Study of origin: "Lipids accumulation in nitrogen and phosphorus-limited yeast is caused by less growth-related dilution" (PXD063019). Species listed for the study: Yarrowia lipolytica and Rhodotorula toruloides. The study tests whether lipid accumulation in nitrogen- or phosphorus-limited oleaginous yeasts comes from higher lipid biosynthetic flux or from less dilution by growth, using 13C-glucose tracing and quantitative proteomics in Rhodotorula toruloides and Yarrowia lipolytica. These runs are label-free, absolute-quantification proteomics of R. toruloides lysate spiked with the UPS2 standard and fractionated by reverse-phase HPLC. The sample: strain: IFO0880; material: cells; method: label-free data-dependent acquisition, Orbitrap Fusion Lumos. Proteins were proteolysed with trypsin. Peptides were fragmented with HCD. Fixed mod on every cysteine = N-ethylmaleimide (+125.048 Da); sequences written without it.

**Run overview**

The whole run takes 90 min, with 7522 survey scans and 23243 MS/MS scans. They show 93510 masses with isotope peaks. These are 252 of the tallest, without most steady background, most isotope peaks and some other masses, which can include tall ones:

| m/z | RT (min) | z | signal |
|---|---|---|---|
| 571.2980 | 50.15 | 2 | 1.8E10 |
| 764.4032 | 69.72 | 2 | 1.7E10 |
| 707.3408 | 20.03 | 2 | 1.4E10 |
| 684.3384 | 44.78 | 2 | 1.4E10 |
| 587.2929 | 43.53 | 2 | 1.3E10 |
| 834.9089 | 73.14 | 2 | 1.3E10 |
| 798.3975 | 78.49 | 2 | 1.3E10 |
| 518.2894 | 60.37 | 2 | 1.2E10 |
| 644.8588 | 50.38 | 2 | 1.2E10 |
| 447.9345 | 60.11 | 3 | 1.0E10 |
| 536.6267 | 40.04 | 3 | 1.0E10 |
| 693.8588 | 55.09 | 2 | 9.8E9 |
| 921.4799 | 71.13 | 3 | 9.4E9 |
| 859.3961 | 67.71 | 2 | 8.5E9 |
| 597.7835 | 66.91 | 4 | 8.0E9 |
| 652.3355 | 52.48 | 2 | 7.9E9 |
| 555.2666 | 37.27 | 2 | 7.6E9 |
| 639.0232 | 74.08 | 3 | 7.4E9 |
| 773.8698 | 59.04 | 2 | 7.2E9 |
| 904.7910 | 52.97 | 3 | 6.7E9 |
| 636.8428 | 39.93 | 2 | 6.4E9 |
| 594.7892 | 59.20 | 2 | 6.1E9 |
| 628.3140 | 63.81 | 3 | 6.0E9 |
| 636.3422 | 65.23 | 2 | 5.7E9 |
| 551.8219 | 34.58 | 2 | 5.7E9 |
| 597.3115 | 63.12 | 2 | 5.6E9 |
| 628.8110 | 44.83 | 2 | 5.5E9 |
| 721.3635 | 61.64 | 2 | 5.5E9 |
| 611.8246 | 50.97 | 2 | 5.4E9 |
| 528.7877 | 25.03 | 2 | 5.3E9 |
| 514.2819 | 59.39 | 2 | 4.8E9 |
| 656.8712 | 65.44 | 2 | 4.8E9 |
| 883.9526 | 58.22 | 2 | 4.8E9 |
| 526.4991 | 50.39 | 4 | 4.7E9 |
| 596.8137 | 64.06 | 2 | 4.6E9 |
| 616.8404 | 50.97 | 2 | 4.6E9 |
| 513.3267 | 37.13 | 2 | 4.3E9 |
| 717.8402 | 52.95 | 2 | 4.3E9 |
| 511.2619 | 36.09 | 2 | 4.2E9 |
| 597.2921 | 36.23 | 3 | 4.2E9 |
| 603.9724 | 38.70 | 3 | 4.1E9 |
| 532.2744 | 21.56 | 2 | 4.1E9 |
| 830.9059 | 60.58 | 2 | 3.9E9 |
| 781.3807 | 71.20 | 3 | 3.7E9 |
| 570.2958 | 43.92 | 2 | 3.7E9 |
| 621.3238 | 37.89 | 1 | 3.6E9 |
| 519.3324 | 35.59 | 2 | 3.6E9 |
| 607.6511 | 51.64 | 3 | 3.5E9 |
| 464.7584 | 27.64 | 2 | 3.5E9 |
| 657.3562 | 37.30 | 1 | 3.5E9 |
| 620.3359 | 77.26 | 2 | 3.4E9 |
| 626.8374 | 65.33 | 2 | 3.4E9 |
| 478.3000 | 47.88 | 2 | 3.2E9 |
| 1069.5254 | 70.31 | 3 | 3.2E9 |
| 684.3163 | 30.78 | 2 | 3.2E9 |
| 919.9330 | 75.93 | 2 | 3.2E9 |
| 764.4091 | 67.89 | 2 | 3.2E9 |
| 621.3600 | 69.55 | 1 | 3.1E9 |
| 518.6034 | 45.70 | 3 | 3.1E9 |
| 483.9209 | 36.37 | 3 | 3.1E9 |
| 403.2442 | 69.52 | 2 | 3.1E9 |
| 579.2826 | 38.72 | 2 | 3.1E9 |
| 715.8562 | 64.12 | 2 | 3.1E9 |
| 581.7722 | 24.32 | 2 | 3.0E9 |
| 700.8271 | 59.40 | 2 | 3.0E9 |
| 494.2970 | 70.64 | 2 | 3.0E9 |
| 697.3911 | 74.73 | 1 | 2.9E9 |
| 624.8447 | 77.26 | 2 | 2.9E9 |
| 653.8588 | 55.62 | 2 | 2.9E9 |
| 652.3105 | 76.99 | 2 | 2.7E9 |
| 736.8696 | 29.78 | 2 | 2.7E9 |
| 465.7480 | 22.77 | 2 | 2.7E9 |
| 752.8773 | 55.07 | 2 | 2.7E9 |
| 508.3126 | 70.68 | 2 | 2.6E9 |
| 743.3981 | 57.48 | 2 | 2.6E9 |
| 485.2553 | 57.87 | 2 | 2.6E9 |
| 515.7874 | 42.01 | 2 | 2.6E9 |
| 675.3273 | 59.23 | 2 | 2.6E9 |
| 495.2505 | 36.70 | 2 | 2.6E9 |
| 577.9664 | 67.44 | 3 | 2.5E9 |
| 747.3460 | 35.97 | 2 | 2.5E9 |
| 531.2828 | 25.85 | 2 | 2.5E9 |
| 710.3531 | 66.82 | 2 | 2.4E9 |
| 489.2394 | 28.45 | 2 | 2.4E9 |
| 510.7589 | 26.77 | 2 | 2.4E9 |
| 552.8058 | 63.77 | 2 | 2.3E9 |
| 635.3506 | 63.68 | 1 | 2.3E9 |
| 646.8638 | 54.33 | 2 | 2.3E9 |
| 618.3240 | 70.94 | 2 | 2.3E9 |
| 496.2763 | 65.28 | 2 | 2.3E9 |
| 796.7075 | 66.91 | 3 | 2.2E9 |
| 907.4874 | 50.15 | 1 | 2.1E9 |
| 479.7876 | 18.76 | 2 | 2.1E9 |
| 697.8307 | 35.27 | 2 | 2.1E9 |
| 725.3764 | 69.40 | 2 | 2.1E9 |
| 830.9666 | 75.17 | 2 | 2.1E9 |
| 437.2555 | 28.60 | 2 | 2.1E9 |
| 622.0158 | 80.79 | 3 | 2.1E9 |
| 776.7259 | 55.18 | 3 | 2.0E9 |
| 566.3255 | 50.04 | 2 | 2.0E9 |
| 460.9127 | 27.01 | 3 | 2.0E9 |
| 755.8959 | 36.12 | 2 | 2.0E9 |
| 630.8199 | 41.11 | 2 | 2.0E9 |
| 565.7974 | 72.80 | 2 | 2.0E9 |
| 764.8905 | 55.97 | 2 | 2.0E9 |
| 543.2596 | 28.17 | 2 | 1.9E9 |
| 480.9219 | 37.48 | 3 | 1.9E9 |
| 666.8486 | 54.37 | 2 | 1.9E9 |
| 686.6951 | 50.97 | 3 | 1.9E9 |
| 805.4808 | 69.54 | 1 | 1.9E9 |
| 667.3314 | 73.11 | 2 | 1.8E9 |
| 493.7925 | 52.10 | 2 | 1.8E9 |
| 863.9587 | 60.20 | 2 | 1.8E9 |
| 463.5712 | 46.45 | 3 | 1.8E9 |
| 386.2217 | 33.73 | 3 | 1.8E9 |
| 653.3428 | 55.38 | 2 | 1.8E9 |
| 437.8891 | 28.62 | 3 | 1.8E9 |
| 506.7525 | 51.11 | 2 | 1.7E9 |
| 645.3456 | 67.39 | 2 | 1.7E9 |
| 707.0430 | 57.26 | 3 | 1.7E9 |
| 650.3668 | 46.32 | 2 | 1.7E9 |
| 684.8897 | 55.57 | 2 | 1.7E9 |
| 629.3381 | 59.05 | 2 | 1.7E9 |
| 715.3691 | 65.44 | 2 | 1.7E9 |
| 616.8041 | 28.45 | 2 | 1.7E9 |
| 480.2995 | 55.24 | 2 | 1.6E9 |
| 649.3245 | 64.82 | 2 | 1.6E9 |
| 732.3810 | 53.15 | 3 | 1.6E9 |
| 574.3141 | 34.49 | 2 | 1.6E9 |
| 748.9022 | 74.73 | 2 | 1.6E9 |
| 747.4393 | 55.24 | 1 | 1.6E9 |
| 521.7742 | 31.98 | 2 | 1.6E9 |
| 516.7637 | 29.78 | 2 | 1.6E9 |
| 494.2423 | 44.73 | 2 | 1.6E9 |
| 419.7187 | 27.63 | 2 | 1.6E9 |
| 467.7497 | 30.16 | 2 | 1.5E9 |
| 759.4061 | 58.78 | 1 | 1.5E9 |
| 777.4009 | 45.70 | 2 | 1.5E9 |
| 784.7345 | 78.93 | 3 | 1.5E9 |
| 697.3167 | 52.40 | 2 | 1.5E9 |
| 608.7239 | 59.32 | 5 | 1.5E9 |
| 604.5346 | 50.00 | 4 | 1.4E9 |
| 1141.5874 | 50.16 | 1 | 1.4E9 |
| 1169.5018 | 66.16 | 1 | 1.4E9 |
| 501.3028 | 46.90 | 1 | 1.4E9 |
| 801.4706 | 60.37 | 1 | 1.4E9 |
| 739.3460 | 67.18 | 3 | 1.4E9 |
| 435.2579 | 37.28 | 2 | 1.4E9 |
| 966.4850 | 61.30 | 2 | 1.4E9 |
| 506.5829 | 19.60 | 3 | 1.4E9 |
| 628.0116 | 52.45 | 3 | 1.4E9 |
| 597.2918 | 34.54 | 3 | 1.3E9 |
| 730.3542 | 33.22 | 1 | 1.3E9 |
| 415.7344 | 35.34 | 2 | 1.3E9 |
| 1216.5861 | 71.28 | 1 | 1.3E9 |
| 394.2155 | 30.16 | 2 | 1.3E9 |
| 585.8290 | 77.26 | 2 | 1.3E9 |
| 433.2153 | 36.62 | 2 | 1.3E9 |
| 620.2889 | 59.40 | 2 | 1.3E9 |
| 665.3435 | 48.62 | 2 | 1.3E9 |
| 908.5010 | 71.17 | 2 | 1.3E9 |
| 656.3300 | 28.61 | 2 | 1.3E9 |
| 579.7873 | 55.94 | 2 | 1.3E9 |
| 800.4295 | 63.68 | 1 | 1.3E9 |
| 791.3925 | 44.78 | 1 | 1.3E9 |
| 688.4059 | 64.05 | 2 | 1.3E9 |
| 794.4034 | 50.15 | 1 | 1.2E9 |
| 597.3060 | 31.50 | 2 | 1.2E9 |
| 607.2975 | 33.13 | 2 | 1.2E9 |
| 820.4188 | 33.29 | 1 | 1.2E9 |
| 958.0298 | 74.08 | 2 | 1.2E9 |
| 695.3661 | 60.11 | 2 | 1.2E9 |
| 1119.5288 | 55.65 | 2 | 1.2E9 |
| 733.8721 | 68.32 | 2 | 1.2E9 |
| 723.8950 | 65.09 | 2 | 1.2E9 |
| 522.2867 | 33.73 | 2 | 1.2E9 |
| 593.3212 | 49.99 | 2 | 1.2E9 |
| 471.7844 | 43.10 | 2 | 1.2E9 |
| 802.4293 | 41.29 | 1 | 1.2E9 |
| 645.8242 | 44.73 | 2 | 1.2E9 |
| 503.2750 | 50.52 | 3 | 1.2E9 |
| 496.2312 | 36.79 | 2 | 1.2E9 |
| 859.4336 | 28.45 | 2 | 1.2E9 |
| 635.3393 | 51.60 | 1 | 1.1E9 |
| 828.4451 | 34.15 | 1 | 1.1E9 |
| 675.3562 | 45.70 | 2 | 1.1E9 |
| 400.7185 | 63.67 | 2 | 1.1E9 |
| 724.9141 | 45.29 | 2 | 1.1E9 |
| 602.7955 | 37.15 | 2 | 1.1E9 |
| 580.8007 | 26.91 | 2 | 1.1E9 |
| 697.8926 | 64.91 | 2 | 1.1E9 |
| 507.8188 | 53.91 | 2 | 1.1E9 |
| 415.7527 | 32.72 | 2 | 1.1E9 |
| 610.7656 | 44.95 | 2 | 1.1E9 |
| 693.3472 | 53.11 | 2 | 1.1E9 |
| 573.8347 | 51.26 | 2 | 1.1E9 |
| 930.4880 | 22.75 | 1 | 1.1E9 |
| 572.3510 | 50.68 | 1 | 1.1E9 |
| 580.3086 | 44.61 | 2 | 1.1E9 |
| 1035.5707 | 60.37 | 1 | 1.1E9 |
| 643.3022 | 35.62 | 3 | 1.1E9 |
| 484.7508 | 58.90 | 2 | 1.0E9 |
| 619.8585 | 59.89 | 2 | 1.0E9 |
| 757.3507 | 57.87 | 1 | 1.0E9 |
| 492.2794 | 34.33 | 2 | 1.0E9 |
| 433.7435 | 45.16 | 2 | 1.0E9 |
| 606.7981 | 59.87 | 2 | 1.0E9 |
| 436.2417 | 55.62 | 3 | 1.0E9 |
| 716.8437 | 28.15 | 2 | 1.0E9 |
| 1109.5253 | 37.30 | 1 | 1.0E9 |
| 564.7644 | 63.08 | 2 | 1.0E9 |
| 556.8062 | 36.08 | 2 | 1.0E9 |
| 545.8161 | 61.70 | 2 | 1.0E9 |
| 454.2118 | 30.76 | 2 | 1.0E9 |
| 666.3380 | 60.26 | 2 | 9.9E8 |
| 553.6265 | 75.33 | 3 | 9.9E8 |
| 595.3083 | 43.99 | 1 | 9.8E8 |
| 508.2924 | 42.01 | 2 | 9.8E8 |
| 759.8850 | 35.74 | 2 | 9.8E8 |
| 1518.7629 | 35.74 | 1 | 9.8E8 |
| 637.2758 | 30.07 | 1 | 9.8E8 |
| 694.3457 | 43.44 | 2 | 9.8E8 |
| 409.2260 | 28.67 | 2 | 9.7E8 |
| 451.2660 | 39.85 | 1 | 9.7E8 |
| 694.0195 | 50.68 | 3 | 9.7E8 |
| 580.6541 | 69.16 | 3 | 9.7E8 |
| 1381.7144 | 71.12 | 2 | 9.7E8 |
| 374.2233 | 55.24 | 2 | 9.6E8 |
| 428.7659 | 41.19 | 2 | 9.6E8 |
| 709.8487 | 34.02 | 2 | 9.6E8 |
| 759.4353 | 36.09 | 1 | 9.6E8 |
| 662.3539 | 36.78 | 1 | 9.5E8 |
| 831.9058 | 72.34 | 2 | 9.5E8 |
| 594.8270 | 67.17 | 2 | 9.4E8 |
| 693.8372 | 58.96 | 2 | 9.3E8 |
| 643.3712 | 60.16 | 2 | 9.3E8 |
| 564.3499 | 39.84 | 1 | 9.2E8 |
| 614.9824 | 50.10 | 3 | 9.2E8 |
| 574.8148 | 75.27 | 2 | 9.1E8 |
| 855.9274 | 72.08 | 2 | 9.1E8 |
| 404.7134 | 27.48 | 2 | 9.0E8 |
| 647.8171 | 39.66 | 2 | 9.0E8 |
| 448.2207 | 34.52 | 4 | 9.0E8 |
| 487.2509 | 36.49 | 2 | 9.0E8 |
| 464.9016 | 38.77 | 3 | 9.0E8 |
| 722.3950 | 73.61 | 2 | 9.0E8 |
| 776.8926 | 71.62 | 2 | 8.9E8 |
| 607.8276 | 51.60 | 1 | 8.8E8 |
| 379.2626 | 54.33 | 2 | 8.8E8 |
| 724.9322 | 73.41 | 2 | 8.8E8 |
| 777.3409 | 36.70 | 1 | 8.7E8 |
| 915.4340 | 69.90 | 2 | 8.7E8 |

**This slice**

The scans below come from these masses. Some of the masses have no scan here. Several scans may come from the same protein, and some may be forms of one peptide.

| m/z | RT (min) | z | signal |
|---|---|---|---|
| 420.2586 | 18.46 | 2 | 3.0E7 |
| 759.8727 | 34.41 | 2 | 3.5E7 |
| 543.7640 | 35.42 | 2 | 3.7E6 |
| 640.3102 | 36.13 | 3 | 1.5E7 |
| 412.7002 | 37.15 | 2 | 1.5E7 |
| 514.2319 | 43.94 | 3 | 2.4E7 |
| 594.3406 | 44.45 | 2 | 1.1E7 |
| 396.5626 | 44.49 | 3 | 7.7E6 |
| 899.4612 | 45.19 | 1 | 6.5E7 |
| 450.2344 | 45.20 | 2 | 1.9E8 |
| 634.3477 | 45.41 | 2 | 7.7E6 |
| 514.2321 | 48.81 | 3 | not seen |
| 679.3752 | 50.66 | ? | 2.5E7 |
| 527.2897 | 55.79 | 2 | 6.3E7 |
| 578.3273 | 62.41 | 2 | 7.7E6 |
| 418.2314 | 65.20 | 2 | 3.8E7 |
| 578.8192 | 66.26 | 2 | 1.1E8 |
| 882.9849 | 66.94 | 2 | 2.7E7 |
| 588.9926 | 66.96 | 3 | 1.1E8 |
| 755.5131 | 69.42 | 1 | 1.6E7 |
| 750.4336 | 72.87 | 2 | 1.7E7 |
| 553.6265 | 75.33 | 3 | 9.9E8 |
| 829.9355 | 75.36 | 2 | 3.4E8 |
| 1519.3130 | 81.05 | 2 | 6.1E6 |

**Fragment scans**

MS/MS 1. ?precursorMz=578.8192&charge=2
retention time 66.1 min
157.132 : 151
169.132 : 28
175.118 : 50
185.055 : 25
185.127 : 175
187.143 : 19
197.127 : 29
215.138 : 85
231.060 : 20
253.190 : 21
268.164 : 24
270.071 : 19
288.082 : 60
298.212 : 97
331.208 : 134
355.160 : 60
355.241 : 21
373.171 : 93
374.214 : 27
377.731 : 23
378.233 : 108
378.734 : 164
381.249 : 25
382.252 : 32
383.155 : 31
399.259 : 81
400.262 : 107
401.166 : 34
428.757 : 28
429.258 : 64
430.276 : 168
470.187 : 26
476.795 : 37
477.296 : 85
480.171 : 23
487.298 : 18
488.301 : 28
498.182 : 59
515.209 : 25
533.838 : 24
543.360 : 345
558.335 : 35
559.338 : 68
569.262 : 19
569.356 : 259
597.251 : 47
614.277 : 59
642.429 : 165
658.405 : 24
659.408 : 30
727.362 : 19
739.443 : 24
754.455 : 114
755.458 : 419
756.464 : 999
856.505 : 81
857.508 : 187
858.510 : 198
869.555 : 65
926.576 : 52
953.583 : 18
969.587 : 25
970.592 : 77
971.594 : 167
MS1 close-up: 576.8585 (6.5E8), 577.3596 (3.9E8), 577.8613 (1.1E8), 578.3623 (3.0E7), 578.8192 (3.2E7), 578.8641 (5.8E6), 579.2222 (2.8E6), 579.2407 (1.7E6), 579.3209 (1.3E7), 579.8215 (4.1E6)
Top hit: DN(+0.98)GLNVIVGVR, firm
From: Ketol-acid reductoisomerase, mitochondrial (FGENESH: predicted gene_1.723, A0A0K3C8D1)
Assigned peaks:
175.12: y1
331.21: y3
430.28: y4
543.36: y5
642.43: y6
756.46: y7
869.56: y8
926.58: y9
231.06: b2
288.08: b3
401.17: b4
515.21: b5
614.28: b6
727.36: b7
739.44: y7-17
270.07: b3-18
383.16: b4-18
498.18: b5-17
597.25: b6-17
373.17: a4

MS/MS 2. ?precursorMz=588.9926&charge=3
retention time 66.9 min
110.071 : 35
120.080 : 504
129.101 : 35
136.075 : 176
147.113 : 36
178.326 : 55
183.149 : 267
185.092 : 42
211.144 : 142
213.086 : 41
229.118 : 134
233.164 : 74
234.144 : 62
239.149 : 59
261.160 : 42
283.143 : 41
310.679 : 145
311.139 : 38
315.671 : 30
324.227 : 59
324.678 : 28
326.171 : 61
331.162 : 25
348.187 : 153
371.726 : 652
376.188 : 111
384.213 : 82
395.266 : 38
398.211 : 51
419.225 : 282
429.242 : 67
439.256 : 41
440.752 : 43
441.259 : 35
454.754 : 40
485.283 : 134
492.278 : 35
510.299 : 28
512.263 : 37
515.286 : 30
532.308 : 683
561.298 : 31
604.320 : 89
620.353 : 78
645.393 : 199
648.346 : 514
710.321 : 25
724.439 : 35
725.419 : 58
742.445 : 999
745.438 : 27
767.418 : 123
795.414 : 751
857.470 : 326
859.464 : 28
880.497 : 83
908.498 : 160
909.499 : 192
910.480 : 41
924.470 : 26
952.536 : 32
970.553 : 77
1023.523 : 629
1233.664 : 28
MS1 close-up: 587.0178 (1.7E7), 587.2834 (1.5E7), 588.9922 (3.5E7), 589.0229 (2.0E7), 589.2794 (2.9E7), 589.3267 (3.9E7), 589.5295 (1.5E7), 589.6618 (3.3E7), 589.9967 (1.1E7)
Top hit: VRQTYFLDPILANSK, firm
From: RHTO0S05e03752g1_1 (RHTO0S_05e03752g, A0A061ATH2)
Assigned peaks:
147.11: y1
234.14: y2
348.19: y3
419.23: y4
532.31: y5
645.39: y6
742.45: y7
371.73: y7^2
857.47: y8
429.24: y8^2
970.55: y9
485.28: b4
648.35: b5
324.68: b5^2
795.41: b6
398.21: b6^2
908.50: b7
454.75: b7^2
1023.52: b8
512.26: b8^2
1233.66: b10
129.10: y1-18
331.16: y3-17
515.29: y5-17
724.44: y7-18
725.42: y7-17
952.54: y9-18
239.15: b2-17
120.08: b2-17^2
315.67: b5-18^2
620.35: a5
767.42: a6
880.50: a7
183.15: internal PI-28
185.09: internal DP-28
211.14: internal PI
213.09: internal DP
229.12: internal LD
233.16: internal FL-28
261.16: internal FL
283.14: internal YF-28
311.14: internal YF
324.23: internal PIL
326.17: internal LDP
376.19: internal FLD
395.27: internal PILA
439.26: internal LDPI
136.08: imm(Y)

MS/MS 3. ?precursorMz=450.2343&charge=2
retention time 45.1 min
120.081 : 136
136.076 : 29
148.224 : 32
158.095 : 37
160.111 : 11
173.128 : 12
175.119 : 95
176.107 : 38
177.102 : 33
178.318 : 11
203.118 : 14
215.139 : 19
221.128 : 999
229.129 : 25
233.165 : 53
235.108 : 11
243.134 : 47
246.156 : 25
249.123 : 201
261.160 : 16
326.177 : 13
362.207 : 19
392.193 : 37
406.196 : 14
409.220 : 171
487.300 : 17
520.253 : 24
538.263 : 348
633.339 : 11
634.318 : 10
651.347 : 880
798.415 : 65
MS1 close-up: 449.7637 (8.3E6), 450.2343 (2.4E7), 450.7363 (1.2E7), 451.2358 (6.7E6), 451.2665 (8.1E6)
Top hit: TFLEYAR, firm
From: Ribosomal protein L38e (Rt10032_c12g4798, A0A511KK78)
Assigned peaks:
175.12: y1
246.16: y2
409.22: y3
538.26: y4
651.35: y5
326.18: y5^2
798.42: y6
249.12: b2
362.21: b3
158.10: y1-17
229.13: y2-17
392.19: y3-17
520.25: y4-18
633.34: y5-18
634.32: y5-17
221.13: a2
215.14: internal LE-28
233.17: internal FL-28
235.11: internal YA
243.13: internal LE
261.16: internal FL
406.20: internal LEY
120.08: imm(F)
136.08: imm(Y)

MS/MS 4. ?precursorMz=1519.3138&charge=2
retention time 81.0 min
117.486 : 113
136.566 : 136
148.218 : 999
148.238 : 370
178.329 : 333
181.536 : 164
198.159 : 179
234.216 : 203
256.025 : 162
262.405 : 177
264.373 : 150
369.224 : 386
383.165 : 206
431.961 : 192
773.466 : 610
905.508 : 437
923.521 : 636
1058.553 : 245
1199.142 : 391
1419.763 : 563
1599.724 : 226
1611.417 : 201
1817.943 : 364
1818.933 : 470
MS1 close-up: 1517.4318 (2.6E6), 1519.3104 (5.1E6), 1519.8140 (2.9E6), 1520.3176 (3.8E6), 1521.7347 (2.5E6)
Top hit: SLPLGSSPALPSLPTSPQSTSSTAPPPLPPR, tentative
From: BY PROTMAP: gi|472588017|gb|EMS25513.1| PH domain containing protein [Rhodosporidium toruloides NP11] gi|647401479|emb|CDR47744.1| RHTO0S15e01442g1_1 [Rhodosporidium toruloides] (FGENESH: predicted gene_7.474, A0A0K3CH19), if the peptide is right
Assigned peaks:
369.22: y3
773.47: y7
923.52: b10
1817.94: b19
905.51: b10-18
1818.93: b19 iso1

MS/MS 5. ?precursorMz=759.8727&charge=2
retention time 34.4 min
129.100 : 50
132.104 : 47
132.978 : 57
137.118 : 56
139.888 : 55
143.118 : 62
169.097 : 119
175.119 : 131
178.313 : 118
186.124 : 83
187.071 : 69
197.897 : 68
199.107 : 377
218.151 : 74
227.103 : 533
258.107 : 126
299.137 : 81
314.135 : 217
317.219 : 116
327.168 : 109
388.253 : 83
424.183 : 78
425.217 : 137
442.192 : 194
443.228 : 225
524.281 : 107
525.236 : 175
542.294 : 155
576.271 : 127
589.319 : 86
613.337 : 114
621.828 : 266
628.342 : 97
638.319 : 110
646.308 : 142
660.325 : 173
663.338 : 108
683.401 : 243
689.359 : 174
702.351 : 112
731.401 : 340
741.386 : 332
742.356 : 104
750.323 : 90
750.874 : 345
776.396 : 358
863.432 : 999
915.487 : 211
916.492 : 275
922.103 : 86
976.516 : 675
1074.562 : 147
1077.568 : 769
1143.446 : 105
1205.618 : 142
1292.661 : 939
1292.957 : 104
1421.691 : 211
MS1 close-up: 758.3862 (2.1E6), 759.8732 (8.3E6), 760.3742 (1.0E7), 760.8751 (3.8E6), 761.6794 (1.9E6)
Top hit: PESQTLSSINTGER, firm
From: Proteophosphoglycan ppg4 (AAT19DRAFT_9921, A0A2T0A1C1)
Assigned peaks:
175.12: y1
576.27: y5
689.36: y6
776.40: y7
863.43: y8
976.52: y9
1077.57: y10
1205.62: y11
1292.66: y12
1421.69: y13
227.10: b2
314.14: b3
442.19: b4
702.35: y13-18^2
424.18: b4-18
525.24: b5-18
638.32: b6-18
199.11: a2
750.87: precursor-18^2
187.07: internal GE

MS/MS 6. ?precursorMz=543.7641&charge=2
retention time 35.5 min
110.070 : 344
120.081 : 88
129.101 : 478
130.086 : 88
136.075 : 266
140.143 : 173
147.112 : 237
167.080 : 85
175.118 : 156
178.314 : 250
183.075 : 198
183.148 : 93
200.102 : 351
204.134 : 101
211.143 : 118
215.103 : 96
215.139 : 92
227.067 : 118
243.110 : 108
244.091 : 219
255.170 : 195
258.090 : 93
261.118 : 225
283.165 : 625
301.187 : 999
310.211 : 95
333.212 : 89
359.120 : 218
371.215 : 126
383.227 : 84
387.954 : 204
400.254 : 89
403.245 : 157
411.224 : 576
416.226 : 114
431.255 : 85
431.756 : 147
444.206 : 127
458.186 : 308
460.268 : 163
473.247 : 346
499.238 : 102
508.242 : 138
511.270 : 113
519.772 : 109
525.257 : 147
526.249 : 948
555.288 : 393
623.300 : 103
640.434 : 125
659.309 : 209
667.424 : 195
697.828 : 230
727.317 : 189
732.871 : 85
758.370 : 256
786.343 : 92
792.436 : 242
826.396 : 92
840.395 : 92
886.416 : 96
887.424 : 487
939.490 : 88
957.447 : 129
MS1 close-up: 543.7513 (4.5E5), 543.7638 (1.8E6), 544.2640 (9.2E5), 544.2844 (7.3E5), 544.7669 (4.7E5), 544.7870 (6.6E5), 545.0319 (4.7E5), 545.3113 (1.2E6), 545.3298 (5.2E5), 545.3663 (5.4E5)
Top hit: AQEDGWVPGK, firm
From: Ketol-acid reductoisomerase, mitochondrial (FGENESH: predicted gene_1.723, A0A0K3C8D1)
Assigned peaks:
147.11: y1
204.13: y2
301.19: y3
400.25: y4
758.37: y7
887.42: y8
508.24: y9^2
200.10: b2
786.34: b7
129.10: y1-18
130.09: y1-17
383.23: y4-17
499.24: y9-18^2
183.08: b2-17

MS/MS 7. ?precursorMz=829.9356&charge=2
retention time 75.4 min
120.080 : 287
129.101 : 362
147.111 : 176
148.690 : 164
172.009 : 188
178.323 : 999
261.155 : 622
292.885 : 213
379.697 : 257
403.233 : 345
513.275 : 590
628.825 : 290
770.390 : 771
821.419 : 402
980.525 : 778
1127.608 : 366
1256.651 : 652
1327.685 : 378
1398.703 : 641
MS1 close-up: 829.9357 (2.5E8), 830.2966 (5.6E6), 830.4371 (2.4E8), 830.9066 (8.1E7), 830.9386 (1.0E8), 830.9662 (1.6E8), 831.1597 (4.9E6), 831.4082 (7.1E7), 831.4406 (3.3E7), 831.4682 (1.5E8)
Top hit: RGALDWAPIFEAANK, firm
From: Ketol-acid reductoisomerase, mitochondrial (FGENESH: predicted gene_1.723, A0A0K3C8D1)
Assigned peaks:
147.11: y1
261.16: y2
403.23: y4
513.28: b5
770.39: b7
980.53: b9
1127.61: b10
1256.65: b11
628.83: b11^2
1327.69: b12
1398.70: b13
129.10: y1-18
821.42: precursor-17^2
120.08: imm(F)

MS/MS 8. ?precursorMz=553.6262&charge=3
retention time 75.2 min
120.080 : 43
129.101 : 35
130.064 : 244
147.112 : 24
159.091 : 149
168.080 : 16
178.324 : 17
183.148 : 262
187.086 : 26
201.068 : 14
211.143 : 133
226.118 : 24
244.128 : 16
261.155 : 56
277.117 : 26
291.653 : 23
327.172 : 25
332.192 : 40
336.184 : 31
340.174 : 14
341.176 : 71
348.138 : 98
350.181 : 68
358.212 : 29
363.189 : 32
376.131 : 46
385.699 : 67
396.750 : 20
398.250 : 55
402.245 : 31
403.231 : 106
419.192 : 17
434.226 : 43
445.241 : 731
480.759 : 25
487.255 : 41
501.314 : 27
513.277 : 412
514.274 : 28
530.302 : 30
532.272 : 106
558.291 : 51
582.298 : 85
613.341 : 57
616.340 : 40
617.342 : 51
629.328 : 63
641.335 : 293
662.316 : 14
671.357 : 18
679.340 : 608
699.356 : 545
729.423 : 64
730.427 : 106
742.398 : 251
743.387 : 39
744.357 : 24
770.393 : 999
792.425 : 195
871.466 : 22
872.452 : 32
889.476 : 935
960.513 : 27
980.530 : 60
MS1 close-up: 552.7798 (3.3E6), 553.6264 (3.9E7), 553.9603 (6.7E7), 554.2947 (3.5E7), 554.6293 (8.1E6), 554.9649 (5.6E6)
The same neutral mass as scan 7, at another charge and at about the same time. Recurring here: scan 7's b5, b7, b9, y1, y2 and y4.
Top hit: RGALDWAPIFEAANK, firm
From: Ketol-acid reductoisomerase, mitochondrial (FGENESH: predicted gene_1.723, A0A0K3C8D1)
Assigned peaks:
147.11: y1
261.16: y2
332.19: y3
403.23: y4
532.27: y5
679.34: y6
340.17: y6^2
792.43: y7
889.48: y8
445.24: y8^2
960.51: y9
480.76: y9^2
398.25: b4
513.28: b5
699.36: b6
350.18: b6^2
770.39: b7
385.70: b7^2
434.23: b8^2
980.53: b9
129.10: y1-18
244.13: y2-17
662.32: y6-17
871.47: y8-18
872.45: y8-17
341.18: b6-18^2
671.36: a6
742.40: a7
183.15: internal PI-28
211.14: internal PI
277.12: internal FE
358.21: internal PIF
419.19: internal FEAA
487.26: internal PIFE
558.29: internal PIFEA
629.33: internal PIFEAA
120.08: imm(F)
159.09: imm(W)

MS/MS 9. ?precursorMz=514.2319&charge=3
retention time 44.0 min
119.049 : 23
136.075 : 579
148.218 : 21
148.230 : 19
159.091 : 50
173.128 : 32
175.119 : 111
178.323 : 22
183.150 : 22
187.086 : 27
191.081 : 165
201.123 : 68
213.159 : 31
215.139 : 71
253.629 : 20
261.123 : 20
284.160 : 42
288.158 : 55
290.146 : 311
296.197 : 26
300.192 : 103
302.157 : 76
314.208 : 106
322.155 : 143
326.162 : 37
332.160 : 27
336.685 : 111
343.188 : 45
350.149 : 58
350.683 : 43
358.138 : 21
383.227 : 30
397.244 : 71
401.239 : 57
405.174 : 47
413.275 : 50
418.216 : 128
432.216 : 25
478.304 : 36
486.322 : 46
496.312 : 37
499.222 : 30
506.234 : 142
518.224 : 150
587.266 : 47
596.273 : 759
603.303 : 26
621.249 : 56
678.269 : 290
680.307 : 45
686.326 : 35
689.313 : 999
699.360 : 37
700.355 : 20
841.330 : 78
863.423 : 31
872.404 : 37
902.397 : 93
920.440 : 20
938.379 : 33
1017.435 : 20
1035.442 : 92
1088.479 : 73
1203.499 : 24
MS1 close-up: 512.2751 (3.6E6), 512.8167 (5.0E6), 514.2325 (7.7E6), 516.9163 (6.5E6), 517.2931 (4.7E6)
Top hit: YWRPPYGDTDDR, firm
From: chitin deacetylase (FGENESH: predicted gene_1.83, A0A0K3C6E6)
Assigned peaks:
175.12: y1
290.15: y2
405.17: y3
621.25: y5
678.27: y6
841.33: y7
938.38: y8
1035.44: y9
518.22: y9^2
596.27: y10^2
689.31: y11^2
350.15: b2
253.63: b3^2
603.30: b4
302.16: b4^2
700.36: b5
350.68: b5^2
863.42: b6
432.22: b6^2
920.44: b7
1017.44: y9-18
587.27: y10-18^2
680.31: y11-18^2
322.16: a2
261.12: internal PY
343.19: internal WR
136.08: imm(Y)
159.09: imm(W)

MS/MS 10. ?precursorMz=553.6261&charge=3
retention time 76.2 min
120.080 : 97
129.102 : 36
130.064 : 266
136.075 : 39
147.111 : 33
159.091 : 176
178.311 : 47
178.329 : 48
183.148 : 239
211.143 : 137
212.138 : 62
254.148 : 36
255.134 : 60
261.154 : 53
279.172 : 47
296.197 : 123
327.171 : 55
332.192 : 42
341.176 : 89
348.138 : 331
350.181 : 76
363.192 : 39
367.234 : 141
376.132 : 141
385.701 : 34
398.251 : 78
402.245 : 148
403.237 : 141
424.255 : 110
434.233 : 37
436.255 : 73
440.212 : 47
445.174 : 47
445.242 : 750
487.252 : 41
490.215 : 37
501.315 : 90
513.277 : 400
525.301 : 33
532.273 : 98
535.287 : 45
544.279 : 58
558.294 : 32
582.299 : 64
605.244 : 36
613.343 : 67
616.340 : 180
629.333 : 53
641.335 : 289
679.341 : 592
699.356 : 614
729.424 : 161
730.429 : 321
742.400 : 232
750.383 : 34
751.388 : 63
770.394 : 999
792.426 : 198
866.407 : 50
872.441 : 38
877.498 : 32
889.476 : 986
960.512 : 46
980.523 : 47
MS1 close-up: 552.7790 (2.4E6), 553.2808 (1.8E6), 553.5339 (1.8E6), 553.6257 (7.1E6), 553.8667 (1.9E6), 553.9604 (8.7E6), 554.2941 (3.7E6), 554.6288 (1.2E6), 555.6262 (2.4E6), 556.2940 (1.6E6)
Same neutral mass as scan 7, in a different charge state. The peaks in common include scan 7's b5, b7, b9, y1 and y2.
Top hit: RGALDWAPIFEAANK, firm
From: Ketol-acid reductoisomerase, mitochondrial (FGENESH: predicted gene_1.723, A0A0K3C8D1)
Assigned peaks:
147.11: y1
261.15: y2
332.19: y3
532.27: y5
679.34: y6
792.43: y7
889.48: y8
445.24: y8^2
960.51: y9
398.25: b4
513.28: b5
699.36: b6
350.18: b6^2
770.39: b7
385.70: b7^2
980.52: b9
129.10: y1-18
872.44: y8-17
341.18: b6-18^2
742.40: a7
183.15: internal PI-28
211.14: internal PI
487.25: internal PIFE
558.29: internal PIFEA
120.08: imm(F)
159.09: imm(W)

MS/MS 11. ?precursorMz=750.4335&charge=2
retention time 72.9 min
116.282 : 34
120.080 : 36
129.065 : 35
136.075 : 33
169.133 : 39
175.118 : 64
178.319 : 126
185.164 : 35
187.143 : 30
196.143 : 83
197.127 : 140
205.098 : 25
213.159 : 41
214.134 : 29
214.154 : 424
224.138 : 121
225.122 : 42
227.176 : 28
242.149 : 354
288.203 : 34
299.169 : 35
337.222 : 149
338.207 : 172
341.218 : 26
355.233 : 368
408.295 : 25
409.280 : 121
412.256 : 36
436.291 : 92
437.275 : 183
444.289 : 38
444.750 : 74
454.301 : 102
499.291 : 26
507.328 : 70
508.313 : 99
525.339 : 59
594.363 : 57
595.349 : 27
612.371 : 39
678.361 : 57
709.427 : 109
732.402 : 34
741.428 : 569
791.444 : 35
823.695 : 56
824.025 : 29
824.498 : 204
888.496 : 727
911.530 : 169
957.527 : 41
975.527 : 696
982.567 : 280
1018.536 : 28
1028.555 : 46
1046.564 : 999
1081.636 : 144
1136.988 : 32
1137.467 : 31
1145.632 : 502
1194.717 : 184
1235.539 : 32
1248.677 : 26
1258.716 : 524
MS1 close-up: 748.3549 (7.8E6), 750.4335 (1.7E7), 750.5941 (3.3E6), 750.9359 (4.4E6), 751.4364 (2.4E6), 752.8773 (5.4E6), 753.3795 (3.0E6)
Top hit: QILVASPLSM(+15.99)GVLR, firm
From: Aldo/keto reductase family-domain containing protein (FGENESH: predicted gene_9.390, A0A0K3CJT2)
Assigned peaks:
175.12: y1
288.20: y2
444.29: y4
678.36: y6
791.44: y7
888.50: y8
444.75: y8^2
975.53: y9
1046.56: y10
1145.63: y11
1258.72: y12
242.15: b2
355.23: b3
454.30: b4
525.34: b5
612.37: b6
709.43: b7
824.50: y8-64
911.53: y9-64
982.57: y10-64
1028.56: y10-18
1081.64: y11-64
1194.72: y12-64
224.14: b2-18
225.12: b2-17
337.22: b3-18
338.21: b3-17
436.29: b4-18
437.28: b4-17
507.33: b5-18
508.31: b5-17
594.36: b6-18
595.35: b6-17
214.15: a2
741.43: precursor-18^2
185.16: internal LV-28
213.16: internal LV
227.18: internal IL

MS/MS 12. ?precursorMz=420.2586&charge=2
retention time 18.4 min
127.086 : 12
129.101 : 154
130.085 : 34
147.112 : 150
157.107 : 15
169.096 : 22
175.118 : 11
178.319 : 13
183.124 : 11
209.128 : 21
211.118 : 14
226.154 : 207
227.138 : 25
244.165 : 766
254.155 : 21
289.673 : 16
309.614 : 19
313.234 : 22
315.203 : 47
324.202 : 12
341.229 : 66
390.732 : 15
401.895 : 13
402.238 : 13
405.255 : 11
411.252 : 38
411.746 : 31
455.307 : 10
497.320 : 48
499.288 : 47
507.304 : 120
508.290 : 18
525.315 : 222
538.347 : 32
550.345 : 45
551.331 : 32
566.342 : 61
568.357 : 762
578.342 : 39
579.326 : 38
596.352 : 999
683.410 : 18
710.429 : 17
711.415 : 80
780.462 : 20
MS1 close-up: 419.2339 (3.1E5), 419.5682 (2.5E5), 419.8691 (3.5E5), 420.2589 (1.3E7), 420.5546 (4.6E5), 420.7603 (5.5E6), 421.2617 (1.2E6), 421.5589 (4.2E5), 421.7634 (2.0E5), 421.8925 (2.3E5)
Top hit: RALPSAPK, firm
From: Ketol-acid reductoisomerase, mitochondrial (FGENESH: predicted gene_1.723, A0A0K3C8D1)
Assigned peaks:
147.11: y1
244.17: y2
315.20: y3
402.24: y4
499.29: y5
683.41: y7
341.23: b3
525.32: b5
596.35: b6
129.10: y1-18
130.09: y1-17
226.15: y2-18
227.14: y2-17
211.12: b2-17
324.20: b3-17
507.30: b5-18
508.29: b5-17
254.16: b5-18^2
578.34: b6-18
579.33: b6-17
289.67: b6-18^2
313.23: a3
497.32: a5
568.36: a6
411.25: precursor-18^2
411.75: precursor-17^2
169.10: internal AP

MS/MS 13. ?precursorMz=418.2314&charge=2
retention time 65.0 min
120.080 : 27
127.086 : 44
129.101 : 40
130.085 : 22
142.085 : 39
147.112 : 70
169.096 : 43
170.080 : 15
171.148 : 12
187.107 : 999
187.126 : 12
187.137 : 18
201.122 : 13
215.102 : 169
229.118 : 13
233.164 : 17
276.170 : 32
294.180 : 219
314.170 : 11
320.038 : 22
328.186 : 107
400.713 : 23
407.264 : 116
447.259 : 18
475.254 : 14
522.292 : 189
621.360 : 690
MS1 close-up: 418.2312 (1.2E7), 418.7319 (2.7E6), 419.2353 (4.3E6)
Top hit: DVVDIFK, firm
From: Aldo/keto reductase family-domain containing protein (FGENESH: predicted gene_9.390, A0A0K3CJT2)
Assigned peaks:
147.11: y1
294.18: y2
407.26: y3
522.29: y4
621.36: y5
215.10: b2
314.17: b3
129.10: y1-18
130.09: y1-17
276.17: y2-18
187.11: a2
201.12: internal DI-28
229.12: internal DI
328.19: internal VDI
475.25: internal VDIF
120.08: imm(F)

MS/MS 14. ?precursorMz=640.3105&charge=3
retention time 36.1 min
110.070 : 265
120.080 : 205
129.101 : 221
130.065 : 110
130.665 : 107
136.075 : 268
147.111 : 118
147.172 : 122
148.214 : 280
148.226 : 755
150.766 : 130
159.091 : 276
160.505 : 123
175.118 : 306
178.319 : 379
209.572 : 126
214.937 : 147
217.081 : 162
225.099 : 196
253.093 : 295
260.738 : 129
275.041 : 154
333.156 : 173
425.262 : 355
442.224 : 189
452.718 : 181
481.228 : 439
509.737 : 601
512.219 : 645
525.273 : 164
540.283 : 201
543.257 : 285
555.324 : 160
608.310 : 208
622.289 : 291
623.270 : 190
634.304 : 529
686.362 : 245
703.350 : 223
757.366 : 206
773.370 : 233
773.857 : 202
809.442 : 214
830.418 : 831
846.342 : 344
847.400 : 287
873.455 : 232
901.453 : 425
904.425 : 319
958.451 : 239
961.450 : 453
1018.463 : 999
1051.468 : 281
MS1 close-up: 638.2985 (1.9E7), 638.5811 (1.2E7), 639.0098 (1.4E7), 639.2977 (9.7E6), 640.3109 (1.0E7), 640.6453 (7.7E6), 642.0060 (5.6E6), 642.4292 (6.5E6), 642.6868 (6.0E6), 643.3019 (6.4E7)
Top hit: LRTPSMSGAGGGGSYDLHR, firm
From: polynucleotide adenylyltransferase (FGENESH: predicted gene_13.153, A0A0K3CP47)
Assigned peaks:
175.12: y1
425.26: y3
540.28: y4
703.35: y5
847.40: y7
904.43: y8
452.72: y8^2
961.45: y9
481.23: y9^2
1018.46: y10
509.74: y10^2
555.32: b5
686.36: b6
830.42: b8
901.45: b9
442.22: b9-18^2
873.46: a9
634.30: precursor-18^3
110.07: imm(H)
136.08: imm(Y)

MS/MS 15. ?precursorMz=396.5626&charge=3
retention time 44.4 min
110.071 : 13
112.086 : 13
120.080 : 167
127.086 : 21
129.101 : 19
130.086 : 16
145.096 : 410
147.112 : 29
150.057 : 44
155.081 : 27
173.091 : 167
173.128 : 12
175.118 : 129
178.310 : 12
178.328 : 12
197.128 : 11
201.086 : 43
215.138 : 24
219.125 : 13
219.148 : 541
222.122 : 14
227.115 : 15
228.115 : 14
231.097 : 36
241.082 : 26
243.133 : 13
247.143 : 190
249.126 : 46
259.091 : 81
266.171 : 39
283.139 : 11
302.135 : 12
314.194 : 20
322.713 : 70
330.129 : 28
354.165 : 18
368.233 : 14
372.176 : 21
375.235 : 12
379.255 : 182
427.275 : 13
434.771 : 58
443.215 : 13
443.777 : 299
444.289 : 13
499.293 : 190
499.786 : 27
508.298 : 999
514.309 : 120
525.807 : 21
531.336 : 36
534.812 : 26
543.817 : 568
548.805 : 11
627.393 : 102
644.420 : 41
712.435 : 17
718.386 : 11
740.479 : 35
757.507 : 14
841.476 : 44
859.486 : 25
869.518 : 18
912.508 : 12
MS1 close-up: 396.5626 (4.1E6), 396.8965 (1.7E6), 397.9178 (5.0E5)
Top hit: TAEEILSLRR, firm
From: Proteophosphoglycan ppg4 (AAT19DRAFT_9921, A0A2T0A1C1)
Assigned peaks:
175.12: y1
531.34: y4
266.17: y4^2
644.42: y5
322.71: y5^2
757.51: y6
379.26: y6^2
443.78: y7^2
508.30: y8^2
543.82: y9^2
173.09: b2
302.14: b3
314.19: y2-17
427.28: y3-17
514.31: y4-17
627.39: y5-17
740.48: y6-17
869.52: y7-17
434.77: y7-18^2
499.29: y8-18^2
499.79: y8-17^2
534.81: y9-18^2
155.08: b2-18
145.10: a2
201.09: internal AE
215.14: internal EI-28
231.10: internal EE-28
241.08: internal EE-18
243.13: internal EI
259.09: internal EE
330.13: internal AEE
354.17: internal EEI-18
372.18: internal EEI
443.22: internal AEEI
112.09: imm(R-17)

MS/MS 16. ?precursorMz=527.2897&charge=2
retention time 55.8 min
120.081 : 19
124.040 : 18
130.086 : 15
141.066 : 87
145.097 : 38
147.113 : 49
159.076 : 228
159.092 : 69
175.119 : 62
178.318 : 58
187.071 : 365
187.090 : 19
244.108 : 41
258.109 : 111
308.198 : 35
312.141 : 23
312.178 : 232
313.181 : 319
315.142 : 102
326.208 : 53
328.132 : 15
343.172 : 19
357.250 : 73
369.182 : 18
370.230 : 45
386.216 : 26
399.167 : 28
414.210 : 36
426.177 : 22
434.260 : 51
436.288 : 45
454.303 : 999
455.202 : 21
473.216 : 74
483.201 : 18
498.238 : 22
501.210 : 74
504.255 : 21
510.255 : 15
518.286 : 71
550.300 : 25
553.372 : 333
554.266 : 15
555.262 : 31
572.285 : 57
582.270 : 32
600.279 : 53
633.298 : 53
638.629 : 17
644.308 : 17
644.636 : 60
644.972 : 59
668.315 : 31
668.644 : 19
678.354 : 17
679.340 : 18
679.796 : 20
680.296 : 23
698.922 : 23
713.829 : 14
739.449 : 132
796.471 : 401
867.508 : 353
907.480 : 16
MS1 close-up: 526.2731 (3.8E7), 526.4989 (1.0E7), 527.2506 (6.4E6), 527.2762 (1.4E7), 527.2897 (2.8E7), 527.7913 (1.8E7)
Top hit: GEAGWVPPLK, firm
From: Proteophosphoglycan ppg4 (AAT19DRAFT_9921, A0A2T0A1C1)
Assigned peaks:
147.11: y1
357.25: y3
454.30: y4
553.37: y5
739.45: y6
370.23: y6^2
796.47: y7
867.51: y8
434.26: y8^2
187.07: b2
258.11: b3
501.21: b5
600.28: b6
130.09: y1-17
483.20: b5-18
582.27: b6-18
159.08: a2
473.22: a5
572.29: a6
518.29: precursor-18^2
244.11: internal GW
308.20: internal PPL
159.09: imm(W)

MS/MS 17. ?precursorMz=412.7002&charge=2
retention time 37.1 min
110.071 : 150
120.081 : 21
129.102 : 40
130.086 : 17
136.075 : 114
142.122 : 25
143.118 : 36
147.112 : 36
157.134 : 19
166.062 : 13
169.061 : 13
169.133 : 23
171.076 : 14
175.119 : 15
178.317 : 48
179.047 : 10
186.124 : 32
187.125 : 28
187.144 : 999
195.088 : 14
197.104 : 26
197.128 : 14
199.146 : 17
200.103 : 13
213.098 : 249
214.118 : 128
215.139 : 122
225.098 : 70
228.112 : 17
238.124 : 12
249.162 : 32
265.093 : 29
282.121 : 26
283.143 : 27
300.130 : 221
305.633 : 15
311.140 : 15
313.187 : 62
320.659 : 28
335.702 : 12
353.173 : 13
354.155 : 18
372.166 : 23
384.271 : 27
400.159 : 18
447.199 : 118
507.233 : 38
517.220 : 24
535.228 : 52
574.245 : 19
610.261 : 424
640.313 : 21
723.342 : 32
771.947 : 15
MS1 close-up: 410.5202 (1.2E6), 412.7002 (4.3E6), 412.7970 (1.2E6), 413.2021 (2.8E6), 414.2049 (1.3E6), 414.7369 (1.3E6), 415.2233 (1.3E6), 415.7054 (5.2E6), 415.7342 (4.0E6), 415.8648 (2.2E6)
Top hit: TLYFSHG, firm
From: Ketol-acid reductoisomerase, mitochondrial (FGENESH: predicted gene_1.723, A0A0K3C8D1)
Assigned peaks:
213.10: y2
300.13: y3
447.20: y4
610.26: y5
305.63: y5^2
723.34: y6
215.14: b2
195.09: y2-18
282.12: y3-18
353.17: y6-18^2
197.13: b2-18
187.14: a2
197.10: internal SH-28
225.10: internal SH
283.14: internal YF-28
311.14: internal YF
354.16: internal FSH-18
372.17: internal FSH
535.23: internal YFSH
110.07: imm(H)
120.08: imm(F)
136.08: imm(Y)

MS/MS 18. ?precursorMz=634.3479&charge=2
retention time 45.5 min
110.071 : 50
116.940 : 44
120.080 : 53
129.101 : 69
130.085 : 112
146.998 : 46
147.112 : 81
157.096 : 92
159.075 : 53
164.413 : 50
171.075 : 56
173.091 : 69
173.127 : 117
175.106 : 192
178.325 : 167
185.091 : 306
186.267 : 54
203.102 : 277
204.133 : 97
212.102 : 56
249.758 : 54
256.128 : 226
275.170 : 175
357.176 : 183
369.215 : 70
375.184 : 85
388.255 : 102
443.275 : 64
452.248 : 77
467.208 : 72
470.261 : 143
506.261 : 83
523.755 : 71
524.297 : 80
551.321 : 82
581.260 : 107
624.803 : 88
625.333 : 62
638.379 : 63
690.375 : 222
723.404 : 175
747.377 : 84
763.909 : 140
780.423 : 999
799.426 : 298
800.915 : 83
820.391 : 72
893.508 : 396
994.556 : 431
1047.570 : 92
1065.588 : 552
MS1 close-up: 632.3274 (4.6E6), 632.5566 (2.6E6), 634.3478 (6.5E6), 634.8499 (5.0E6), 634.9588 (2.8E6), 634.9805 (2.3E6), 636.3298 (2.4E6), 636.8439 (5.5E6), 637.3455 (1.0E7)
Top hit: TTATLGTAYIAGK, firm
From: Microbody peroxisome biogenesis protein peroxin 3 (FGENESH: predicted gene_17.16, A0A0K3CRI0)
Assigned peaks:
147.11: y1
204.13: y2
275.17: y3
388.26: y4
551.32: y5
723.40: y7
780.42: y8
893.51: y9
994.56: y10
1065.59: y11
203.10: b2
375.18: b4
129.10: y1-18
130.09: y1-17
1047.57: y11-18
524.30: y11-18^2
185.09: b2-18
256.13: b3-18
357.18: b4-18
470.26: b5-18
175.11: a2
625.33: precursor-18^2
159.08: internal GT
173.09: internal TA

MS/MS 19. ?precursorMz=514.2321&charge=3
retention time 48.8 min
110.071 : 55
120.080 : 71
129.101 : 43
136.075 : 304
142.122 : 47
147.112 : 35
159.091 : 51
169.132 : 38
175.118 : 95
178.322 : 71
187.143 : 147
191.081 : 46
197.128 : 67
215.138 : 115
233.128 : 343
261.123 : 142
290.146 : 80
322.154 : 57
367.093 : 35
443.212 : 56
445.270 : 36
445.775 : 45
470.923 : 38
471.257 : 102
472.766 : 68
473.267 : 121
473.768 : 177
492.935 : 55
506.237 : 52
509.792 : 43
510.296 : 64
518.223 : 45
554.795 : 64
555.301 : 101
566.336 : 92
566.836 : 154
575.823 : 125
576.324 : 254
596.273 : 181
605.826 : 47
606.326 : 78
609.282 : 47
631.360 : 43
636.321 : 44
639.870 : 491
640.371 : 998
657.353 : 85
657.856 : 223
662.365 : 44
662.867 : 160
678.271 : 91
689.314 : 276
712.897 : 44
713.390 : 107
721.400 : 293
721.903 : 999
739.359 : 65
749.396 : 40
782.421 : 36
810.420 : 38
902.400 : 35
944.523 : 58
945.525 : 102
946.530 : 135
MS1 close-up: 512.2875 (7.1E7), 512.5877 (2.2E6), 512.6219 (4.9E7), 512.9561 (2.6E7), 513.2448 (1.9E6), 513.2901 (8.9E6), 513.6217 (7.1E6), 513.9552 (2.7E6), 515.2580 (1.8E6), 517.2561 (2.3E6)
The same precursor as scan 9, but 5 min later. The peaks in common include scan 9's y1, y2, y6, y9^2, y10^2 and y11^2.
Top hit: YWRPPYGDTDDR, good
From: chitin deacetylase (FGENESH: predicted gene_1.83, A0A0K3C6E6)
Assigned peaks:
175.12: y1
290.15: y2
678.27: y6
518.22: y9^2
596.27: y10^2
689.31: y11^2
322.15: a2
136.08: imm(Y)
159.09: imm(W)

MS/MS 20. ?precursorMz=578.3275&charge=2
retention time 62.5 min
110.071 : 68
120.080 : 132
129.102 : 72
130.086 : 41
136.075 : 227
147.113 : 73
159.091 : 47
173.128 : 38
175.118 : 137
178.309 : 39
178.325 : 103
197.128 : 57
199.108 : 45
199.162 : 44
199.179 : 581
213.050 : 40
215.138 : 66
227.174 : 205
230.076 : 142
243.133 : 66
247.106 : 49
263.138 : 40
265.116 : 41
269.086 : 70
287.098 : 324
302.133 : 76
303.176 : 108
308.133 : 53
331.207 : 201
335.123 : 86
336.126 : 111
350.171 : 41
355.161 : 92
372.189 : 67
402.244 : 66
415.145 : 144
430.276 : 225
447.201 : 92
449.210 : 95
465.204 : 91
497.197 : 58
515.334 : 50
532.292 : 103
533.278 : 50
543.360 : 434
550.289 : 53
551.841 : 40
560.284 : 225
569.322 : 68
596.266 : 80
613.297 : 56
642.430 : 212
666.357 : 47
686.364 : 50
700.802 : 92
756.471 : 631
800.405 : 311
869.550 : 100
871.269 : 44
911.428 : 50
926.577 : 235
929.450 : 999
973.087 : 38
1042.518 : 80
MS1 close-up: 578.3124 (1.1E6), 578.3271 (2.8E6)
Relative to scan 1, the neutral mass is about 0.98 Da lighter. Shared peaks include that scan's y1, y3, y4, y5, y6, y7, y8 and y9. Shifted by that mass: scan 1's b2 to 230.08, b3 to 287.10, b6 to 613.30.
Top hit: DNGLNVIVGVR, firm
From: Ketol-acid reductoisomerase, mitochondrial (FGENESH: predicted gene_1.723, A0A0K3C8D1)
Assigned peaks:
175.12: y1
331.21: y3
430.28: y4
543.36: y5
642.43: y6
756.47: y7
869.55: y8
926.58: y9
230.08: b2
287.10: b3
613.30: b6
213.05: b2-17
269.09: b3-18
497.20: b5-17
596.27: b6-17
569.32: precursor-18^2

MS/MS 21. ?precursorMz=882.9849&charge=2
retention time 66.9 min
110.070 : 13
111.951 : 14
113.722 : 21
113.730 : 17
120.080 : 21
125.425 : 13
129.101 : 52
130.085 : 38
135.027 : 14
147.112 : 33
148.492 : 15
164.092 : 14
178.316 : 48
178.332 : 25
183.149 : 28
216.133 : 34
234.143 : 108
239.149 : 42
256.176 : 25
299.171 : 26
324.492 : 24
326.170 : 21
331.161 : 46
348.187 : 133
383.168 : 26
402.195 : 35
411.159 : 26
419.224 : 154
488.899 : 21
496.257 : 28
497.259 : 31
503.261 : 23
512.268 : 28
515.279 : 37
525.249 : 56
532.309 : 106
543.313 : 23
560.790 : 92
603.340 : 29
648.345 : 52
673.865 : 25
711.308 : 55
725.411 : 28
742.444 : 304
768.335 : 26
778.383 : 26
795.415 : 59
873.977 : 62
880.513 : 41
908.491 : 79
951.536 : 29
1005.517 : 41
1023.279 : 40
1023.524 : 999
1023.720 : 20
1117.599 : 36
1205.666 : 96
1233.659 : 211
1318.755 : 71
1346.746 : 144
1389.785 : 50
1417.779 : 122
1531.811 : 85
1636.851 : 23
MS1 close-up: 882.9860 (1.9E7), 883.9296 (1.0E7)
The same neutral mass as scan 2, in a different charge state and at about the same time. Recurring here: that scan's b8^2, b10, y1, y2, y3, y4, y5 and y7.
Top hit: VRQTYFLDPILANSK, firm
From: RHTO0S05e03752g1_1 (RHTO0S_05e03752g, A0A061ATH2)
Assigned peaks:
147.11: y1
234.14: y2
348.19: y3
419.22: y4
532.31: y5
742.44: y7
256.18: b2
648.35: b5
795.42: b6
908.49: b7
1023.52: b8
512.27: b8^2
560.79: b9^2
1233.66: b10
1346.75: b11
1417.78: b12
1531.81: b13
129.10: y1-18
130.09: y1-17
216.13: y2-18
331.16: y3-17
402.20: y4-17
515.28: y5-17
725.41: y7-17
239.15: b2-17
778.38: b6-17
1005.52: b8-18
503.26: b8-18^2
1205.67: a10
1318.76: a11
1389.79: a12
873.98: precursor-18^2
299.17: internal LAN
326.17: internal LDP
120.08: imm(F)

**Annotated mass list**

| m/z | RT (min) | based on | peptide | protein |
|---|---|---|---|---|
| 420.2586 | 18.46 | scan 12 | RALPSAPK | Ketol-acid reductoisomerase, mitochondrial (A0A0K3C8D1) |
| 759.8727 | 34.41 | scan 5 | PESQTLSSINTGER | Proteophosphoglycan ppg4 (A0A2T0A1C1) |
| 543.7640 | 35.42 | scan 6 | AQEDGWVPGK | Ketol-acid reductoisomerase, mitochondrial (A0A0K3C8D1) |
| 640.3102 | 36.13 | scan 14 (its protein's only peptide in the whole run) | LRTPSMSGAGGGGSYDLHR | polynucleotide adenylyltransferase (A0A0K3CP47) (rests on one peptide) |
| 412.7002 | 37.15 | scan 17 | TLYFSHG | Ketol-acid reductoisomerase, mitochondrial (A0A0K3C8D1) |
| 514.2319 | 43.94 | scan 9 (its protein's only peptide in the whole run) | YWRPPYGDTDDR | chitin deacetylase (A0A0K3C6E6) (rests on one peptide) |
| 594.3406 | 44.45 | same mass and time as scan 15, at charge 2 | TAEEILSLRR | Proteophosphoglycan ppg4 (A0A2T0A1C1) |
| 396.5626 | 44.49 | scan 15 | TAEEILSLRR | Proteophosphoglycan ppg4 (A0A2T0A1C1) |
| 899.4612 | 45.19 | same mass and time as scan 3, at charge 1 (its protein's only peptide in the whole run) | TFLEYAR | Ribosomal protein L38e (A0A511KK78) (rests on one peptide) |
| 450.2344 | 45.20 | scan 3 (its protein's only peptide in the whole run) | TFLEYAR | Ribosomal protein L38e (A0A511KK78) (rests on one peptide) |
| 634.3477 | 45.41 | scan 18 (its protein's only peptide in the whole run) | TTATLGTAYIAGK | Microbody peroxisome biogenesis protein peroxin 3 (A0A0K3CRI0) (rests on one peptide) |
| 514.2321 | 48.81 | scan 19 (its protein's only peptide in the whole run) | YWRPPYGDTDDR | chitin deacetylase (A0A0K3C6E6) (rests on one peptide) |
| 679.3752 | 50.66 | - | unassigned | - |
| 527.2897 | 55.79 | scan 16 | GEAGWVPPLK | Proteophosphoglycan ppg4 (A0A2T0A1C1) |
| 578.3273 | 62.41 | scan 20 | DNGLNVIVGVR | Ketol-acid reductoisomerase, mitochondrial (A0A0K3C8D1) |
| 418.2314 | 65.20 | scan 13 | DVVDIFK | Aldo/keto reductase family-domain containing protein (A0A0K3CJT2) |
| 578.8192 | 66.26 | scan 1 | DN(+0.98)GLNVIVGVR | Ketol-acid reductoisomerase, mitochondrial (A0A0K3C8D1) |
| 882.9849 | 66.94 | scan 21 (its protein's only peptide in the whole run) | VRQTYFLDPILANSK | RHTO0S05e03752g1_1 (A0A061ATH2) (rests on one peptide) |
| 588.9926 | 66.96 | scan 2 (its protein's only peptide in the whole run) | VRQTYFLDPILANSK | RHTO0S05e03752g1_1 (A0A061ATH2) (rests on one peptide) |
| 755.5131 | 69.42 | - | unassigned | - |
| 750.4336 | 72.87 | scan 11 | QILVASPLSM(+15.99)GVLR | Aldo/keto reductase family-domain containing protein (A0A0K3CJT2) |
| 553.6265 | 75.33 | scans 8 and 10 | RGALDWAPIFEAANK | Ketol-acid reductoisomerase, mitochondrial (A0A0K3C8D1) |
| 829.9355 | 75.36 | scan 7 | RGALDWAPIFEAANK | Ketol-acid reductoisomerase, mitochondrial (A0A0K3C8D1) |
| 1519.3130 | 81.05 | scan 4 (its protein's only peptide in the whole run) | SLPLGSSPALPSLPTSPQSTSSTAPPPLPPR (uncertain) | BY PROTMAP: gi|472588017|gb|EMS25513.1| PH domain containing protein [Rhodosporidium toruloides NP11] gi|647401479|emb|CDR47744.1| RHTO0S15e01442g1_1 [Rhodosporidium toruloides] (A0A0K3CH19), if the peptide is right (rests on one peptide) |

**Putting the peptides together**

- Scans 1, 6, 7, 8, 10, 12, 17 and 20: 5 peptides of Ketol-acid reductoisomerase, mitochondrial (FGENESH: predicted gene_1.723, A0A0K3C8D1). These scans cover residues 32-39, 94-104, 113-122, 162-168 and 318-332 of its 393 residues.
- Scans 5, 15 and 16: 3 peptides of Proteophosphoglycan ppg4 (AAT19DRAFT_9921, A0A2T0A1C1). These scans cover residues 621-634, 854-863 and 1437-1446 of its 2142 residues.
- Scans 11 and 13: 2 peptides of Aldo/keto reductase family-domain containing protein (FGENESH: predicted gene_9.390, A0A0K3CJT2). These scans cover residues 268-281 and 392-398 of its 411 residues.